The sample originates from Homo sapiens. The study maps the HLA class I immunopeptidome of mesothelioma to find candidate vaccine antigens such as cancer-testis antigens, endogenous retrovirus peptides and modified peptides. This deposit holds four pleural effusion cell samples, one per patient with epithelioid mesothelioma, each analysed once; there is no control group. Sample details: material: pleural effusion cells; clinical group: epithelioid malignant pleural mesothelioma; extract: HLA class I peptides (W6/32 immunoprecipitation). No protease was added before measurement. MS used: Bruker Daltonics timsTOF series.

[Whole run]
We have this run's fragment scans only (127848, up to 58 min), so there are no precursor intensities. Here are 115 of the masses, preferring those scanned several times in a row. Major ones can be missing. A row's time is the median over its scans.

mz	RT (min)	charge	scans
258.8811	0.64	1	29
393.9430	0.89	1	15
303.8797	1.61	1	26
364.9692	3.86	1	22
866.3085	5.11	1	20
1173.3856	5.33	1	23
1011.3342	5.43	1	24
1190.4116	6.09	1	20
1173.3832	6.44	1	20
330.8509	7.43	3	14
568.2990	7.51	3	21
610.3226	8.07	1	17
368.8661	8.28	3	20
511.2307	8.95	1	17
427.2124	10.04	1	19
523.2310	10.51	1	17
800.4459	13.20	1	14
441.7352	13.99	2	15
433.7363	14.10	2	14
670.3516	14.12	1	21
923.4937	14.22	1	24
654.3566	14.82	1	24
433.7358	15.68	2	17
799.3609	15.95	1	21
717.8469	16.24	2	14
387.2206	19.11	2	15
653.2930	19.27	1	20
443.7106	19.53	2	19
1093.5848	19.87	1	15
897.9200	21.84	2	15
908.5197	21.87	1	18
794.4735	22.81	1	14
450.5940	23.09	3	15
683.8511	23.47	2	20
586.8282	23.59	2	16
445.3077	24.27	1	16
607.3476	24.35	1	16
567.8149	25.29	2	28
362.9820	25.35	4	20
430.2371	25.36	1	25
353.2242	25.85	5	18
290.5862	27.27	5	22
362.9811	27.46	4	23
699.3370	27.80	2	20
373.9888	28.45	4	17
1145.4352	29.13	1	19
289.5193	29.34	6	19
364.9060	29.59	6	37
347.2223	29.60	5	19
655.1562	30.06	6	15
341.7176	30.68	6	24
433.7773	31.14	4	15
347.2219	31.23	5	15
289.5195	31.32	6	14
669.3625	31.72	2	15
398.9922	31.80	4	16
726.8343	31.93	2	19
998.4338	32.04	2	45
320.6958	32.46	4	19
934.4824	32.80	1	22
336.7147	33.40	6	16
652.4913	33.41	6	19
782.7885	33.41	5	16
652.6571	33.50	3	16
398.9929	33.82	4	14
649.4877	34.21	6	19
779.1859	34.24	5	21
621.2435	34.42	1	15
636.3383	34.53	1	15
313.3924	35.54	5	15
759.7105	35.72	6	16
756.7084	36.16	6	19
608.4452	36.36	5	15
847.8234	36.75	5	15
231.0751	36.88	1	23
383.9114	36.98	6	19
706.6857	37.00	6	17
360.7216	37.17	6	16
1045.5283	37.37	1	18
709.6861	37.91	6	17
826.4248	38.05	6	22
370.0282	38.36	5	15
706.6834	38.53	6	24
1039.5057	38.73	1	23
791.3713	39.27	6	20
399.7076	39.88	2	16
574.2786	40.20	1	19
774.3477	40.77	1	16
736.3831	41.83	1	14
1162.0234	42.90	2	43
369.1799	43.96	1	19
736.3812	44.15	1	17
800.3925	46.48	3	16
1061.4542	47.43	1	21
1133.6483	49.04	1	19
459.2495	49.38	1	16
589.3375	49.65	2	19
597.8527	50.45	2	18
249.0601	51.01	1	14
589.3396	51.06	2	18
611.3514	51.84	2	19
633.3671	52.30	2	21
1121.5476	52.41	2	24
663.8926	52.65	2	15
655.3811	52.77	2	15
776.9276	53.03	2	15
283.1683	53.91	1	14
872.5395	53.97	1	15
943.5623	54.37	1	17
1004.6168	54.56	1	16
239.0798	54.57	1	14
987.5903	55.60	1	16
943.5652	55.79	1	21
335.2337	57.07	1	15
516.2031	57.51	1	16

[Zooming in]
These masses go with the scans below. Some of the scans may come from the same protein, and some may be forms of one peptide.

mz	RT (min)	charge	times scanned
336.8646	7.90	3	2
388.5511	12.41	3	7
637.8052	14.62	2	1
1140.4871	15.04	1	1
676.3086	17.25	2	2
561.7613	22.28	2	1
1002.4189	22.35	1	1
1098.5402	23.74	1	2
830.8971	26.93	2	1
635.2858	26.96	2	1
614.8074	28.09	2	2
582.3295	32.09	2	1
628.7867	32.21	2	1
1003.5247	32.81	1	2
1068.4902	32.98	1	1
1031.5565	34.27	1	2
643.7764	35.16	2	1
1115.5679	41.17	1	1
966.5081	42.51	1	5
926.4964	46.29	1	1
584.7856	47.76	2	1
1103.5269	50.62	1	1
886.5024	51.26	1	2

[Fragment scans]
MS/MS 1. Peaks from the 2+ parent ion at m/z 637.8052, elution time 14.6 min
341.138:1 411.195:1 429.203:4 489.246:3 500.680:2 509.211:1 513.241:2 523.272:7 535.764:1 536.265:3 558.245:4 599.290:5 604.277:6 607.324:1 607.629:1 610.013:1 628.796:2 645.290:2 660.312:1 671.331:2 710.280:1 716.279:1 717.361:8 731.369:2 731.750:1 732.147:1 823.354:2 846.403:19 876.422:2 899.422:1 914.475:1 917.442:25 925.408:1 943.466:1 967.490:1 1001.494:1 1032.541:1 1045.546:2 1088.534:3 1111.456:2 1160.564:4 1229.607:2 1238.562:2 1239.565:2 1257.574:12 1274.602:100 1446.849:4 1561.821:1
Peptide: NDKAELDRQW - 99%
Ions assigned:
y3 +RQW 489.246
y4 +D 604.277
y5 +L 717.361
y6 +E 846.403
y7 +A 917.442
y8 +K 1045.546
y8++ 523.272
y9 +D 1160.564
b4 429.203
b5 +E 558.245
b6 +L 671.331
b9++ +DRQ 535.764
y7-H2O 899.422
b3-NH3 341.138
b4-H2O 411.195
p-H2O++ 628.796
p 1274.602

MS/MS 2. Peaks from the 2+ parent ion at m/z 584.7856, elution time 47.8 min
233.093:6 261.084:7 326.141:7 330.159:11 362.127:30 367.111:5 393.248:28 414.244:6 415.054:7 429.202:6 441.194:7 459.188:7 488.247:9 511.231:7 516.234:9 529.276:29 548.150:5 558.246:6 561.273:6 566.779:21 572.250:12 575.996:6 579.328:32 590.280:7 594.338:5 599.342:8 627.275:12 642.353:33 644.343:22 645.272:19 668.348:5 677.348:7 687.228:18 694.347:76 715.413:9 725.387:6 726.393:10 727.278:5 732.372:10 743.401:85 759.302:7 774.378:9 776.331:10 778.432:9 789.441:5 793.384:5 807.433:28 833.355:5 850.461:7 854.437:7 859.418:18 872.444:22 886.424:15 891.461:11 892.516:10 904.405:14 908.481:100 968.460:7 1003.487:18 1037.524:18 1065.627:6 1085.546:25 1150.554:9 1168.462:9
Peptide: METIDWKVF - 99%
Ions assigned:
y3 +KVF 393.248
y4 +W 579.328
y5 +D 694.347
y6 +I 807.433
y7 +T 908.481
y8 +E 1037.524
b2 +ME 261.084
b3 +T 362.127
b6 +IDW 776.331
b7 +K 904.405
b8 +V 1003.487
y5-NH3 677.348
y6-H2O 789.441
y7-NH3 891.461
b5-H2O 572.250
b7-H2O 886.424
a2 233.093
int(TID) 330.159
int(WKV) 414.244
int(TIDW) 516.234
int(DWKV) 529.276

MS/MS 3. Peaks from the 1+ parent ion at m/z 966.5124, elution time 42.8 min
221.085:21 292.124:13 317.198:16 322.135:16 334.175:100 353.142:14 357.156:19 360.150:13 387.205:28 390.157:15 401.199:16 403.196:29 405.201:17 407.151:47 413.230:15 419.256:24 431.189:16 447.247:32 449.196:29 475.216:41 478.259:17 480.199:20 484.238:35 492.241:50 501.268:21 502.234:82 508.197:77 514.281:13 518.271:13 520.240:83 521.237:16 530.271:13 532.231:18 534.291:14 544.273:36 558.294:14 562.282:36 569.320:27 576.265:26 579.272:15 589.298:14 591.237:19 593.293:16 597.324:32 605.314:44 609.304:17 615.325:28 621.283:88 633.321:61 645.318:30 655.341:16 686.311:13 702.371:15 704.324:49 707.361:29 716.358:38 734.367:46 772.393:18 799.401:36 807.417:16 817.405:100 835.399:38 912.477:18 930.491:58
Peptide: GYLIDATTI - 99%
Ions assigned:
y5 520.240
b2 +GY 221.085
b3 +L 334.175
b4 +I 447.247
b5 +D 562.282
b6 +A 633.321
b7 +T 734.367
b8 +T 835.399
y5-H2O 502.234
b5-H2O 544.273
b6-H2O 615.325
b7-H2O 716.358
b8-H2O 817.405
a4 419.256
a5 534.291
a8 807.417
int(IDAT) 401.199
int(LIDA) 413.230
y5 iso1 521.237

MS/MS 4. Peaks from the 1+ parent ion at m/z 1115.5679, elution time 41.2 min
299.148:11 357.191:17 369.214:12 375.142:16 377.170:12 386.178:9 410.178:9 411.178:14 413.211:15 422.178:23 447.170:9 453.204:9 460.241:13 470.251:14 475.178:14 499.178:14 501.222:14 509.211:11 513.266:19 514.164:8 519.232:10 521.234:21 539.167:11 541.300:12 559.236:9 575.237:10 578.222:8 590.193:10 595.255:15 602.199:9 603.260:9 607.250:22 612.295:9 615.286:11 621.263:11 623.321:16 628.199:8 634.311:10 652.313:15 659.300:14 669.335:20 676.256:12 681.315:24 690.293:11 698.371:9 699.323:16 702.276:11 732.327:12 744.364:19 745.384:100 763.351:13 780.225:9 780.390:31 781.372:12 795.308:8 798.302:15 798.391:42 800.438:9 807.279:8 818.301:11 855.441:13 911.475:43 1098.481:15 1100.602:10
Peptide: LEQPSGSVLW - 99%
Ions assigned:
y7 745.384
b6 612.295
b7 +S 699.323
b8 +V 798.391
b9 +L 911.475
b7-H2O 681.315
b8-H2O 780.390
b8-NH3 781.372
int(PSGSVL) 541.300

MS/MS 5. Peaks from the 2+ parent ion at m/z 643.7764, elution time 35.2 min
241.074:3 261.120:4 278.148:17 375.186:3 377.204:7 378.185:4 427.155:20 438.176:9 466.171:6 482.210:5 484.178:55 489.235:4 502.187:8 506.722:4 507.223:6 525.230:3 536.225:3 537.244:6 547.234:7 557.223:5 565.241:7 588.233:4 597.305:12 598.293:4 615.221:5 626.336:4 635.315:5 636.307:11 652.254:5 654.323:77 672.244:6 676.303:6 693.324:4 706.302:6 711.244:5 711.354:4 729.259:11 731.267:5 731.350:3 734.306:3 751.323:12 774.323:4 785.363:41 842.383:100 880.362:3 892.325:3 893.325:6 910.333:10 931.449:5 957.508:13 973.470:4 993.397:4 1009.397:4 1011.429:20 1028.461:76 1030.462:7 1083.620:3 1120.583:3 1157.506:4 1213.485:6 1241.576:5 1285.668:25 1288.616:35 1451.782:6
Peptide: EEWGMGGYVKM - 99%
Ions assigned:
y2 +KM 278.148
y5 +GYV 597.305
y6 +G 654.323
y7 +M 785.363
y8 +G 842.383
y9 +W 1028.461
y10 +E 1157.506
b4 502.187
b8 910.333
b9 +V 1009.397
y9-NH3 1011.429
b3-H2O 427.155
b4-H2O 484.178
b5-H2O 615.221
b6-H2O 672.244
b7-H2O 729.259
b8-H2O 892.325

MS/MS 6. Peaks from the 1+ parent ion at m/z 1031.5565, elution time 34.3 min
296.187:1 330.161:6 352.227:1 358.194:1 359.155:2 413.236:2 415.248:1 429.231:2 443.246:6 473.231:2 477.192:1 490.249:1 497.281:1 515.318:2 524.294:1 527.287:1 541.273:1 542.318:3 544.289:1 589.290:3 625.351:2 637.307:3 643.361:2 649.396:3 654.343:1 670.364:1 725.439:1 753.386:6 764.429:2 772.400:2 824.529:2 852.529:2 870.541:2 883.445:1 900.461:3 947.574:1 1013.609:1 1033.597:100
Peptide: TEVLVTQEI - 98%
Ions assigned:
y4 490.249
b3 +TEV 330.161
b4 +L 443.246
b5 +V 542.318
b6 +T 643.361
b8 +QE 900.461
b5-H2O 524.294
b6-H2O 625.351
b8-NH3 883.445
a4 415.248

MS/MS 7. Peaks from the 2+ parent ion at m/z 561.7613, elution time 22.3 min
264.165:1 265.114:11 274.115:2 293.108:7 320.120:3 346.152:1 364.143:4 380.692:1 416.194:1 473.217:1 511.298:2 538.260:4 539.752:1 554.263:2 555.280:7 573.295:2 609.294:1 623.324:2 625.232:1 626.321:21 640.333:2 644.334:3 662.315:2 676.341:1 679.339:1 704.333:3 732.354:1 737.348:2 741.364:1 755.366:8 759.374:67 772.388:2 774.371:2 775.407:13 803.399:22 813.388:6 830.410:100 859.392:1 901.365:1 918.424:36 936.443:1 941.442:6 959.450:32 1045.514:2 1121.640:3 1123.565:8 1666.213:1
Peptide: YEAPRSVDW - 99%
Ions assigned:
y2 +DW 320.120
y5 +RSV 662.315
y6 +P 759.374
y7 +A 830.410
y8 +E 959.450
b2 +YE 293.108
b3 +A 364.143
b6 +PRS 704.333
b7 +V 803.399
b8 +D 918.424
y6-H2O 741.364
y7-NH3 813.388
y8-H2O 941.442
a2 265.114
a6 676.341
a7 775.407
int(PRSVD) 555.280

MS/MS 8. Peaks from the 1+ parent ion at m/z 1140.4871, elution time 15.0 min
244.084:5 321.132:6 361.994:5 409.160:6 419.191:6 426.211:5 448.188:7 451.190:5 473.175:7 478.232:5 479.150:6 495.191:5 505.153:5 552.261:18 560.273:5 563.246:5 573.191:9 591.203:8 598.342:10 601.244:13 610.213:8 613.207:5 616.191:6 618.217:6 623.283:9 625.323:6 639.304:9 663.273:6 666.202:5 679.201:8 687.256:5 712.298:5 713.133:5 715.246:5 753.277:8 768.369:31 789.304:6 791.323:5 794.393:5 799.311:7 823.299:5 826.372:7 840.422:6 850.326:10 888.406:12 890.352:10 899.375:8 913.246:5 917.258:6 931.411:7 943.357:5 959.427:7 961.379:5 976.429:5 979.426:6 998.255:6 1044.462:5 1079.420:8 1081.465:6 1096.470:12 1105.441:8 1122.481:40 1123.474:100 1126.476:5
Peptide: QEDEVMRAY - 98%
Ions assigned:
y6 768.369
b5 601.244
b7 +MR 888.406
b8 +A 959.427
b6-NH3 715.246
p-H2O 1122.481
p-NH3 1123.474

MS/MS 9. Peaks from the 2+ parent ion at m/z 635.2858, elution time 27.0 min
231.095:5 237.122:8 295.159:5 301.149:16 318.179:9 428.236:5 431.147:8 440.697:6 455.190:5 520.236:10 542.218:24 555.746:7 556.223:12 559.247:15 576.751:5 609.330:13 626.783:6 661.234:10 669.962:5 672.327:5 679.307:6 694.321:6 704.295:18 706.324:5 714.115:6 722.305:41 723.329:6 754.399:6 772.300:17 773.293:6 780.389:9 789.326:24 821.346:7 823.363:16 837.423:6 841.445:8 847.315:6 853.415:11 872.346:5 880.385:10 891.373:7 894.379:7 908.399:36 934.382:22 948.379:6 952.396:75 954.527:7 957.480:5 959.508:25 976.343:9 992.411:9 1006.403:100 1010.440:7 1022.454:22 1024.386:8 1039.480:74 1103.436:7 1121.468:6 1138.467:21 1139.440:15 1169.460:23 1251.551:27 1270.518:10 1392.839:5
Peptide: TESDNNKYWL - 99%
Ions assigned:
y2 +WL 318.179
y4 +KY 609.330
y6 +NN 837.423
y8 +SD 1039.480
y8++ 520.236
b2 +TE 231.095
b6 661.234
b7 +K 789.326
b8 +Y 952.396
b9 +W 1138.467
y8-NH3 1022.454
b7-NH3 772.300
b8-H2O 934.382
b9-NH3 1121.468
p-NH3++ 626.783
int(SDNN) 431.147
b7-NH3 iso1 773.293

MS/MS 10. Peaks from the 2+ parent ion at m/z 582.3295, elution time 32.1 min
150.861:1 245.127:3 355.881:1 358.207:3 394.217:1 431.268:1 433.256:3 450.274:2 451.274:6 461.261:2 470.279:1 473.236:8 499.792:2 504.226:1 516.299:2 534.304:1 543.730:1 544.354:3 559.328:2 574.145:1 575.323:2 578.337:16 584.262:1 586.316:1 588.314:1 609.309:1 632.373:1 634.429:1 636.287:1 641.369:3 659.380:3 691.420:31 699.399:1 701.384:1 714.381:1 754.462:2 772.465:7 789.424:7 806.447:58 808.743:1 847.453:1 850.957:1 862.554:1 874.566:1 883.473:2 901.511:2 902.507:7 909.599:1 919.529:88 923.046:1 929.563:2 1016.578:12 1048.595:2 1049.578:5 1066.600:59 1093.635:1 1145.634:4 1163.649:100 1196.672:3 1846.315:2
Peptide: PFLDIQKRF - 99%
Ions assigned:
y3 +KRF 450.274
y4 +Q 578.337
y5 +I 691.420
y6 +D 806.447
y7 +L 919.529
y8 +F 1066.600
b2 +PF 245.127
b3 +L 358.207
b4 +D 473.236
b5 +I 586.316
b6 +Q 714.381
b8++ +KR 499.792
y3-NH3 433.256
y6-NH3 789.424
y7-H2O 901.511
y7-NH3 902.507
y8-H2O 1048.595
y8-NH3 1049.578
p 1163.649

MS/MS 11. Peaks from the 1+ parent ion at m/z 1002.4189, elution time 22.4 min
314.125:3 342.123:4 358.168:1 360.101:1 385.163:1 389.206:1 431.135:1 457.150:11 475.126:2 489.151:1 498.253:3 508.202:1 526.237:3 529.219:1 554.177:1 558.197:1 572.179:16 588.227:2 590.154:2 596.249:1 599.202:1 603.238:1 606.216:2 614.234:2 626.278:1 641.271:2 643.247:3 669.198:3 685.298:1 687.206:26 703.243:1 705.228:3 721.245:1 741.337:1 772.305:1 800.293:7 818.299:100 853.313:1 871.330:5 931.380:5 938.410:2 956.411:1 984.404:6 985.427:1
Peptide: ALPDEDDDL - 99%
Ions assigned:
y5 606.216
y6 +D 721.245
y7 +P 818.299
y8 +L 931.380
b5 526.237
b6 +D 641.271
b8 +DD 871.330
y6-H2O 703.243
y7-H2O 800.293
b8-H2O 853.313
a5 498.253
p-H2O 984.404
int(PDE) 342.123
int(DED) 360.101
int(PDED) 457.150
int(DEDD) 475.126
int(PDEDD) 572.179
int(PDEDDD) 687.206

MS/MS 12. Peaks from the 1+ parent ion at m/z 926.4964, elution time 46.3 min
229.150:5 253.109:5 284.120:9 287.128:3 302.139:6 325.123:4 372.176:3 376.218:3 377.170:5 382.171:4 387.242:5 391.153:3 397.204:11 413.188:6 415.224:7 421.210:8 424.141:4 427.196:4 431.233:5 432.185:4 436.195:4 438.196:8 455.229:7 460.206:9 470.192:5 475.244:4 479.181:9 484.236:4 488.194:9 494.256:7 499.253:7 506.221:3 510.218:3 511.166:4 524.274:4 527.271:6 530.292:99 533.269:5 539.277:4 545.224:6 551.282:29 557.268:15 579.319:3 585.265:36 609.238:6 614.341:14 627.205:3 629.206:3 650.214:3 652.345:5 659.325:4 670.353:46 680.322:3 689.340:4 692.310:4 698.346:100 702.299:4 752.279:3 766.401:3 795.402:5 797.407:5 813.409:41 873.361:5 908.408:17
Peptide: IPGEPGFPL - 99%
Ions assigned:
y2 +PL 229.150
y3 +F 376.218
y5 +PG 530.292
y6 +E 659.325
y8 +PG 813.409
b4 397.204
b5 +P 494.256
b6 +G 551.282
b7 +F 698.346
b8 +P 795.402
y4-H2O 415.224
b6-H2O 533.269
b7-H2O 680.322
a7 670.353
int(PGE) 284.120
int(PGEPG) 438.196
int(PGEPGF) 585.265

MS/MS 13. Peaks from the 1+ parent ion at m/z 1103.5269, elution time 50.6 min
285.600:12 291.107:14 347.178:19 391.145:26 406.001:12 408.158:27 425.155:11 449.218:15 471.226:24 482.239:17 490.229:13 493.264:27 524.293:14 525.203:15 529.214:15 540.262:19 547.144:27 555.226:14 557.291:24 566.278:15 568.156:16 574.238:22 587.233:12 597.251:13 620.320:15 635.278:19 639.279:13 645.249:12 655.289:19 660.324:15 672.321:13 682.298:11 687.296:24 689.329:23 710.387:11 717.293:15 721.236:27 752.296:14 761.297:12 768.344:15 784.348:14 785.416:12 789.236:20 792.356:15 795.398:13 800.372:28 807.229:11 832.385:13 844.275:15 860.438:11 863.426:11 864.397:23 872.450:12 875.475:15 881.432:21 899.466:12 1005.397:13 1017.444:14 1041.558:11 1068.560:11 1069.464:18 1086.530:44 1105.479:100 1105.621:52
Peptide: NESILDQVW - 99%
Ions assigned:
y5 660.324
y7 +SI 860.438
b5 557.291
b6 +D 672.321
b7 +Q 800.372
b8 +V 899.466
b5-NH3 540.262
b6-NH3 655.289
b8-H2O 881.432
p-NH3 1086.530

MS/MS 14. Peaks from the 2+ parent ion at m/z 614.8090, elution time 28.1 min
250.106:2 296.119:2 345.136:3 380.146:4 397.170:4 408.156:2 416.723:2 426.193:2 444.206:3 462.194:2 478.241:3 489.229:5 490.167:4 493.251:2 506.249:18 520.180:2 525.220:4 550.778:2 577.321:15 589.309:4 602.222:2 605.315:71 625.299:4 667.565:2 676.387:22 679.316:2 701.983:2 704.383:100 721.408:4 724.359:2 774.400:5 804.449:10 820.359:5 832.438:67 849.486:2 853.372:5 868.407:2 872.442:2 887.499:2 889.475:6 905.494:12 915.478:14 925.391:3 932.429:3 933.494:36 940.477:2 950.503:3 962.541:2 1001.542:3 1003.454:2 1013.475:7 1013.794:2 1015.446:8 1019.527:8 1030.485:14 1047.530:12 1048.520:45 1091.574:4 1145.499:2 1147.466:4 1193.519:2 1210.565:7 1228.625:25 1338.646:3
Peptide: RWYVVQTNY - 99%
Ions assigned:
y2 +NY 296.119
y3 +T 397.170
y4 +Q 525.220
b3 +RWY 506.249
b4 +V 605.315
b5 +V 704.383
b6 +Q 832.438
b6++ 416.723
b7 +T 933.494
b8 +N 1047.530
y3-NH3 380.146
y7-H2O 868.407
b3-NH3 489.229
b7-H2O 915.478
b8-NH3 1030.485
a4 577.321
a5 676.387
a6 804.449
a7 905.494
a8 1019.527

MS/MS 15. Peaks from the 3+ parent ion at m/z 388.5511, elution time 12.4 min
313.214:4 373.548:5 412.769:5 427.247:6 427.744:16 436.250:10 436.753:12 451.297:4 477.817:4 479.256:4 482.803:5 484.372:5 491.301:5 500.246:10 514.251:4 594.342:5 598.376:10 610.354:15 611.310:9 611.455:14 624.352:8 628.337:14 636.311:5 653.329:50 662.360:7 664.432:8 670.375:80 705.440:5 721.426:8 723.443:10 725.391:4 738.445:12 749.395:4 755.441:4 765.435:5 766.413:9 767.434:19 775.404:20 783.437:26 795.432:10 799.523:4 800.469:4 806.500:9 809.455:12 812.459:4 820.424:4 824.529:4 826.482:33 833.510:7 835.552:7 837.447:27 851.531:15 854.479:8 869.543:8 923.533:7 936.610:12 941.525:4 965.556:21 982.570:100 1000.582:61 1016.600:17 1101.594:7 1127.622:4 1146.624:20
Peptide: FYILIFGKY - 75%; or RIREDIAKY - 10%
The evidence is split between these peptides.
Ions assigned, taking the likeliest candidate:
y4 514.251
y7++ +ILI 427.247
y8 +Y 1016.600
b7 854.479
b8 +K 982.570
b8-NH3 965.556
b8-H2O++ 482.803
a7 826.482

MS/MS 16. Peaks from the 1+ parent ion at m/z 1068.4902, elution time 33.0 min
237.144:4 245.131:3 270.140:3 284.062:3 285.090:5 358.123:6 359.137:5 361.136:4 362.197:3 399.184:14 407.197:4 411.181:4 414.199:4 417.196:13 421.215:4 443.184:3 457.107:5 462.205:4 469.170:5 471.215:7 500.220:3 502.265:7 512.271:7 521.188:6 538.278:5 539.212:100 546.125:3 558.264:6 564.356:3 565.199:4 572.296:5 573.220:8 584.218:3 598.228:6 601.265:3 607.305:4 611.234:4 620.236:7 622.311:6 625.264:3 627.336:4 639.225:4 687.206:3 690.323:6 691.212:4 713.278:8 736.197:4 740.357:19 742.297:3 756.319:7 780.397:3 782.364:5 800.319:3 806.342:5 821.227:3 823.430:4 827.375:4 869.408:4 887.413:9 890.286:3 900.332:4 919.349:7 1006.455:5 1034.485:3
Peptide: LESSIPMEY - 99%
Ions assigned:
y4 539.212
b4 417.196
b6 +IP 627.336
b8 +ME 887.413
y4-H2O 521.188
b4-H2O 399.184
b5-H2O 512.271
b7-H2O 740.357
b8-H2O 869.408

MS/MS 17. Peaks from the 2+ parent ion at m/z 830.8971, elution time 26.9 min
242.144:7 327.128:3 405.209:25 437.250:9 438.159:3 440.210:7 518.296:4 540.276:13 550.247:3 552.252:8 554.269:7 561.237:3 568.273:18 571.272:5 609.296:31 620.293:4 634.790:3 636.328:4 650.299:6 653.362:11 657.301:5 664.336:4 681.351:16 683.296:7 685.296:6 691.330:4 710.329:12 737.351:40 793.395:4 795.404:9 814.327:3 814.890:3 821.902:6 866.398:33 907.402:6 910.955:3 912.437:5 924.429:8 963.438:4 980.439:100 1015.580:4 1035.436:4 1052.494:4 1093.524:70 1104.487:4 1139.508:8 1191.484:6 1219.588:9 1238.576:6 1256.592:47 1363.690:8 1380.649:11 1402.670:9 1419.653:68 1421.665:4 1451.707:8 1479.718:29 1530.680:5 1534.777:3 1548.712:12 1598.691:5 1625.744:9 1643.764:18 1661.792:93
Peptide: LQYYLNEQGDRVY - 99%
Ions assigned:
y3 +RVY 437.250
y5 +GD 609.296
y6 +Q 737.351
y7 +E 866.398
y8 +N 980.439
y9 +L 1093.524
y10 +Y 1256.592
y11 +Y 1419.653
y11++ 710.329
b2 +LQ 242.144
b3 +Y 405.209
b4 +Y 568.273
b5 +L 681.351
b6 +N 795.404
b7 +E 924.429
b8 +Q 1052.494
b11 +GDR 1380.649
b12 +V 1479.718
y10-H2O 1238.576
y10-NH3++ 620.293
y12-NH3 1530.680
b5-NH3 664.336
b7-NH3 907.402
a4 540.276
a5 653.362
a12 1451.707
p-H2O++ 821.902
int(YY) 327.128
int(YYL) 440.210

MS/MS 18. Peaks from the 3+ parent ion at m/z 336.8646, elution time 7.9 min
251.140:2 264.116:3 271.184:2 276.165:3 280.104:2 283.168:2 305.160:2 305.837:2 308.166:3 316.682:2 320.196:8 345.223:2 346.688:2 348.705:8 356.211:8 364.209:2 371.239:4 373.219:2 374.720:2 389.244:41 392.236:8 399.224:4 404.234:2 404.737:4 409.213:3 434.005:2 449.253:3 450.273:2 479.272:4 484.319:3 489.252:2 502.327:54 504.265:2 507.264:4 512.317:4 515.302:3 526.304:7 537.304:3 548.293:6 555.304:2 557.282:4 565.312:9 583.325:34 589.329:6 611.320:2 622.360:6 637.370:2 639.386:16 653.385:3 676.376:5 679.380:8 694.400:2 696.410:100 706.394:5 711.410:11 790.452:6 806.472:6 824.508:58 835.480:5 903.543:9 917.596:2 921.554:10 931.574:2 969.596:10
Peptide: SPKGHLTRL - 99%
Ions assigned:
y3 +TRL 389.244
y4 +L 502.327
y5 +H 639.386
y5++ 320.196
y6 +G 696.410
y6++ 348.705
y7 +K 824.508
y8 +P 921.554
b5 507.264
y3-H2O 371.239
y4-H2O 484.319
y5-NH3 622.360
y6-NH3 679.380
y7-H2O 806.472
y7-NH3++ 404.234
y8-H2O 903.543
b5-H2O 489.252
a5 479.272
int(PKG) 283.168
int(GHL) 308.166
int(GHLT) 409.213

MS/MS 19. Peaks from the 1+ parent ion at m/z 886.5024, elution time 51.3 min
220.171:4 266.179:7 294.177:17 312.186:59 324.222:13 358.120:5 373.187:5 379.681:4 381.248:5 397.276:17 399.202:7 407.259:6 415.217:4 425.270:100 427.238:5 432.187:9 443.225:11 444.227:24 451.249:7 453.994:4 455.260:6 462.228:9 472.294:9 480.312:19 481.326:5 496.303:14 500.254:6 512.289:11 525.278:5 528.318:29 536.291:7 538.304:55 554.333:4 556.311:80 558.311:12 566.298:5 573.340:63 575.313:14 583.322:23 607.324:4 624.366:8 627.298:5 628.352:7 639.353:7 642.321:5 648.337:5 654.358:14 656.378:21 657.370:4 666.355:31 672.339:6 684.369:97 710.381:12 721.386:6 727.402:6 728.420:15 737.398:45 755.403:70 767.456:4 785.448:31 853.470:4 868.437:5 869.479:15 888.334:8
Peptide: TPLLMQAL - 99%
Ions assigned:
y4 462.228
y5 +L 575.313
y7 +PL 785.448
b3 +TPL 312.186
b4 +L 425.270
b5 +M 556.311
b6 +Q 684.369
b7 +A 755.403
y4-H2O 444.227
b4-H2O 407.259
b5-H2O 538.304
b6-H2O 666.355
b7-H2O 737.398
a4 397.276
a5 528.318
a6 656.378
a7 727.402
p-NH3 869.479
int(PLL) 324.222
int(LMQ) 373.187
int(PLLM) 455.260
int(PLLMQ) 583.322
int(PLLMQA) 654.358
a6 iso1 657.370

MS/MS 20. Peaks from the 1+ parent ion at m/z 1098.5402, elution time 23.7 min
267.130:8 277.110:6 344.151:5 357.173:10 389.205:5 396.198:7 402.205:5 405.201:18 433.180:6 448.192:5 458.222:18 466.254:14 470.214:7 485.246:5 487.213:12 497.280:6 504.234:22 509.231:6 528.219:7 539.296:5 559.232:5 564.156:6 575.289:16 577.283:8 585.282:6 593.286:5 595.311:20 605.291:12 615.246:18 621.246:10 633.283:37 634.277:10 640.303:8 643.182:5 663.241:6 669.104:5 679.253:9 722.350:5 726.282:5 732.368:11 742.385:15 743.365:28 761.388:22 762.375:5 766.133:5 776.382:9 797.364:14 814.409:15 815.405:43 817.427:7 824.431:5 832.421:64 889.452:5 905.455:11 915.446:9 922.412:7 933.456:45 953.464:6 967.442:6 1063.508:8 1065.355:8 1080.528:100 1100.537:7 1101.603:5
Peptide: QEVFEKATF - 99%
Ions assigned:
y2 +TF 267.130
y4 +KA 466.254
y5 +E 595.311
y6 +F 742.385
b3 +QEV 357.173
b4 +F 504.234
b5 +E 633.283
b6 +K 761.388
b7 +A 832.421
b8 +T 933.456
y5-H2O 577.283
y7-NH3 824.431
y8-NH3 953.464
b4-NH3 487.213
b6-H2O 743.365
b7-H2O 814.409
b7-NH3 815.405
b8-H2O 915.446
a5 605.291
a8 905.455
p-H2O 1080.528
b5 iso1 634.277

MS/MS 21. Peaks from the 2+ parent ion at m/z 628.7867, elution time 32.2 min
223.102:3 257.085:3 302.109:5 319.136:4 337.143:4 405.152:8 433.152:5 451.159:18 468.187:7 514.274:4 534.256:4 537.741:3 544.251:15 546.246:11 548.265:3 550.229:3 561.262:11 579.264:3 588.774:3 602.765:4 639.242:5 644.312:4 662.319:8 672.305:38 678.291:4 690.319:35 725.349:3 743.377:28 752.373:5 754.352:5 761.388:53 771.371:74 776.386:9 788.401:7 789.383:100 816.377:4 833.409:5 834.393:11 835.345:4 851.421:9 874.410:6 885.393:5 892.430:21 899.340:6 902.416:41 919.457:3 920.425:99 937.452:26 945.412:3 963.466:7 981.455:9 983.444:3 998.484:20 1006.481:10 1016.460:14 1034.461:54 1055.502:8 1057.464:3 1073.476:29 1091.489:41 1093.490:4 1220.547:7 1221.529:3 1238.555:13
Peptide: EEFRQVMNGF - 99%
Ions assigned:
y2 +GF 223.102
y3 +N 337.143
y4 +M 468.187
y7 +RQV 851.421
y8 +F 998.484
b5 690.319
b6 +V 789.383
b7 +M 920.425
b8 +N 1034.461
b9 +G 1091.489
b9++ 546.246
y3-H2O 319.136
y4-NH3 451.159
y5-NH3 550.229
y6-NH3 678.291
y7-NH3 834.393
y8-NH3 981.455
b4-H2O 544.251
b5-H2O 672.305
b6-H2O 771.371
b7-H2O 902.416
b8-H2O 1016.460
b9-H2O 1073.476
b9-NH3++ 537.741
a5 662.319
a6 761.388
a7 892.430
a8 1006.481

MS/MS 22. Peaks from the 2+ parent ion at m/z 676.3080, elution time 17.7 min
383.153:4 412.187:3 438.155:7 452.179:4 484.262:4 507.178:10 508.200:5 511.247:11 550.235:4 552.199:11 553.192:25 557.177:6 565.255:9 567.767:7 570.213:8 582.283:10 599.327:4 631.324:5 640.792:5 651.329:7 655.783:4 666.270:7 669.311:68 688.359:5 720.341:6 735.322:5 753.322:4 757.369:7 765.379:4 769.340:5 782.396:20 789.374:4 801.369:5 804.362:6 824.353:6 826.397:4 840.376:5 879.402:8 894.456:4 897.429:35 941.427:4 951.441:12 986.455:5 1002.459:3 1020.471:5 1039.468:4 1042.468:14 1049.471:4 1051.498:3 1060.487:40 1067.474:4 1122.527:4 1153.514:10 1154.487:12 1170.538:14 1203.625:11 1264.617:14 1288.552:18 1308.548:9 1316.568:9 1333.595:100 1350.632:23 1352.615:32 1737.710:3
Peptide: QYYDISAKSNY - 99%
Ions assigned:
y3 +SNY 383.153
y4 +K 511.247
y5 +A 582.283
y6 +S 669.311
y7 +I 782.396
y8 +D 897.429
y9 +Y 1060.487
b4 570.213
b10 1170.538
y5-NH3 565.255
y7-NH3 765.379
y8-H2O 879.402
y9-H2O 1042.468
b3-NH3 438.155
b4-H2O 552.199
b4-NH3 553.192
b5-NH3 666.270
b7-NH3 824.353
b8-H2O 951.441
b9-NH3 1039.468
b10-NH3 1153.514

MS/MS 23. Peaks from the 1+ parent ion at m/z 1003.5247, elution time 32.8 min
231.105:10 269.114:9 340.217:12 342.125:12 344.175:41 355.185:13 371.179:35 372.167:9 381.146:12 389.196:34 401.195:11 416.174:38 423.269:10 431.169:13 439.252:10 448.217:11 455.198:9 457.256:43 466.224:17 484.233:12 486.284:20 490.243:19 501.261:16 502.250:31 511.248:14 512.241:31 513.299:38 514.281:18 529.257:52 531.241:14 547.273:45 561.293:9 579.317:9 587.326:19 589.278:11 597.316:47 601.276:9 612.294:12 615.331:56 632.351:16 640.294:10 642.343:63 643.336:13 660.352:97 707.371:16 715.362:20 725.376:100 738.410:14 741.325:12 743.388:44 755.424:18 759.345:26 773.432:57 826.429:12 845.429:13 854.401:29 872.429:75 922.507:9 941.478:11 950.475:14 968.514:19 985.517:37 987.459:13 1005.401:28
Peptide: TEILGTQEI - 99%
Ions assigned:
y3 +QEI 389.196
y4 +T 490.243
y5 +G 547.273
y6 +L 660.352
y7 +I 773.432
b3 +TEI 344.175
b4 +L 457.256
b5 +G 514.281
b6 +T 615.331
b7 +Q 743.388
b8 +E 872.429
y5-H2O 529.257
y6-H2O 642.343
y6-NH3 643.336
y7-H2O 755.424
b4-H2O 439.252
b6-H2O 597.316
b7-H2O 725.376
b8-H2O 854.401
a5 486.284
a6 587.326
p-H2O 985.517
int(GTQE) 416.174

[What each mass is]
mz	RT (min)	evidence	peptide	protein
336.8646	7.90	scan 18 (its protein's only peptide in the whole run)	SPKGHLTRL	MPG (rests on one peptide)
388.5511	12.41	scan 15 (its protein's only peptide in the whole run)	FYILIFGKY (uncertain)	RXFP1, if the peptide is right (rests on one peptide)
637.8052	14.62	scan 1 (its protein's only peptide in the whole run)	NDKAELDRQW	IK (rests on one peptide)
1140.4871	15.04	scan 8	QEDEVMRAY	ARPC3
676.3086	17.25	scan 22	QYYDISAKSNY	RAN
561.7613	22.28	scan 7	YEAPRSVDW	CTSL
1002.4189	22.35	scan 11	ALPDEDDDL	RAN
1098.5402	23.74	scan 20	QEVFEKATF	NCL
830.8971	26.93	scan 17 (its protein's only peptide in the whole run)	LQYYLNEQGDRVY	NOP10 (rests on one peptide)
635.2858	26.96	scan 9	TESDNNKYWL	CTSL
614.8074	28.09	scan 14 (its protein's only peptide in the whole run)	RWYVVQTNY	ASAH1 (rests on one peptide)
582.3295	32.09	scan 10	PFLDIQKRF	NDUFS5
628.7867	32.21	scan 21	EEFRQVMNGF	CTSL
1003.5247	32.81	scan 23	TEILGTQEI	EHBP1L1
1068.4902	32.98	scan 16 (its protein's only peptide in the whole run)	LESSIPMEY	TDRD3 (rests on one peptide)
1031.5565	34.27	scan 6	TEVLVTQEI	EHBP1L1
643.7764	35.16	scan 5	EEWGMGGYVKM	CTSL
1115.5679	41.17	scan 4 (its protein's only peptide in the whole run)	LEQPSGSVLW	ARAF (rests on one peptide)
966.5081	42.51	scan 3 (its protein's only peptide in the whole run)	GYLIDATTI	PCGF6 (rests on one peptide)
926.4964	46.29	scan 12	IPGEPGFPL	ARPC3
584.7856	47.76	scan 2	METIDWKVF	CD74
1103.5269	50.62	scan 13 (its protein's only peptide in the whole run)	NESILDQVW	LYAR (rests on one peptide)
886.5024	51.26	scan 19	TPLLMQAL	CD74

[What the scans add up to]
- Scans 2 and 19: 2 peptides of HLA class II histocompatibility antigen gamma chain (CD74, P04233). These scans cover residues 111-118 and 173-181 of its 296 residues.
- Scans 5, 7, 9 and 21: 4 peptides of Procathepsin L (CTSL, P07711). These scans cover residues 86-95, 112-120, 288-297 and 304-314 of its 333 residues.
- Scans 6 and 23: 2 peptides of EH domain-binding protein 1-like protein 1 (EHBP1L1, Q8N3D4). These scans cover residues 673-681 and 816-824 of its 1523 residues.
- Scans 8 and 12: 2 peptides of Actin-related protein 2/3 complex subunit 3 (ARPC3, O15145). These scans cover residues 105-113 and 124-132 of its 178 residues.
- Scans 11 and 22: 2 peptides of GTP-binding nuclear protein Ran (RAN, P62826). These scans cover residues 145-155 and 208-216 of its 216 residues.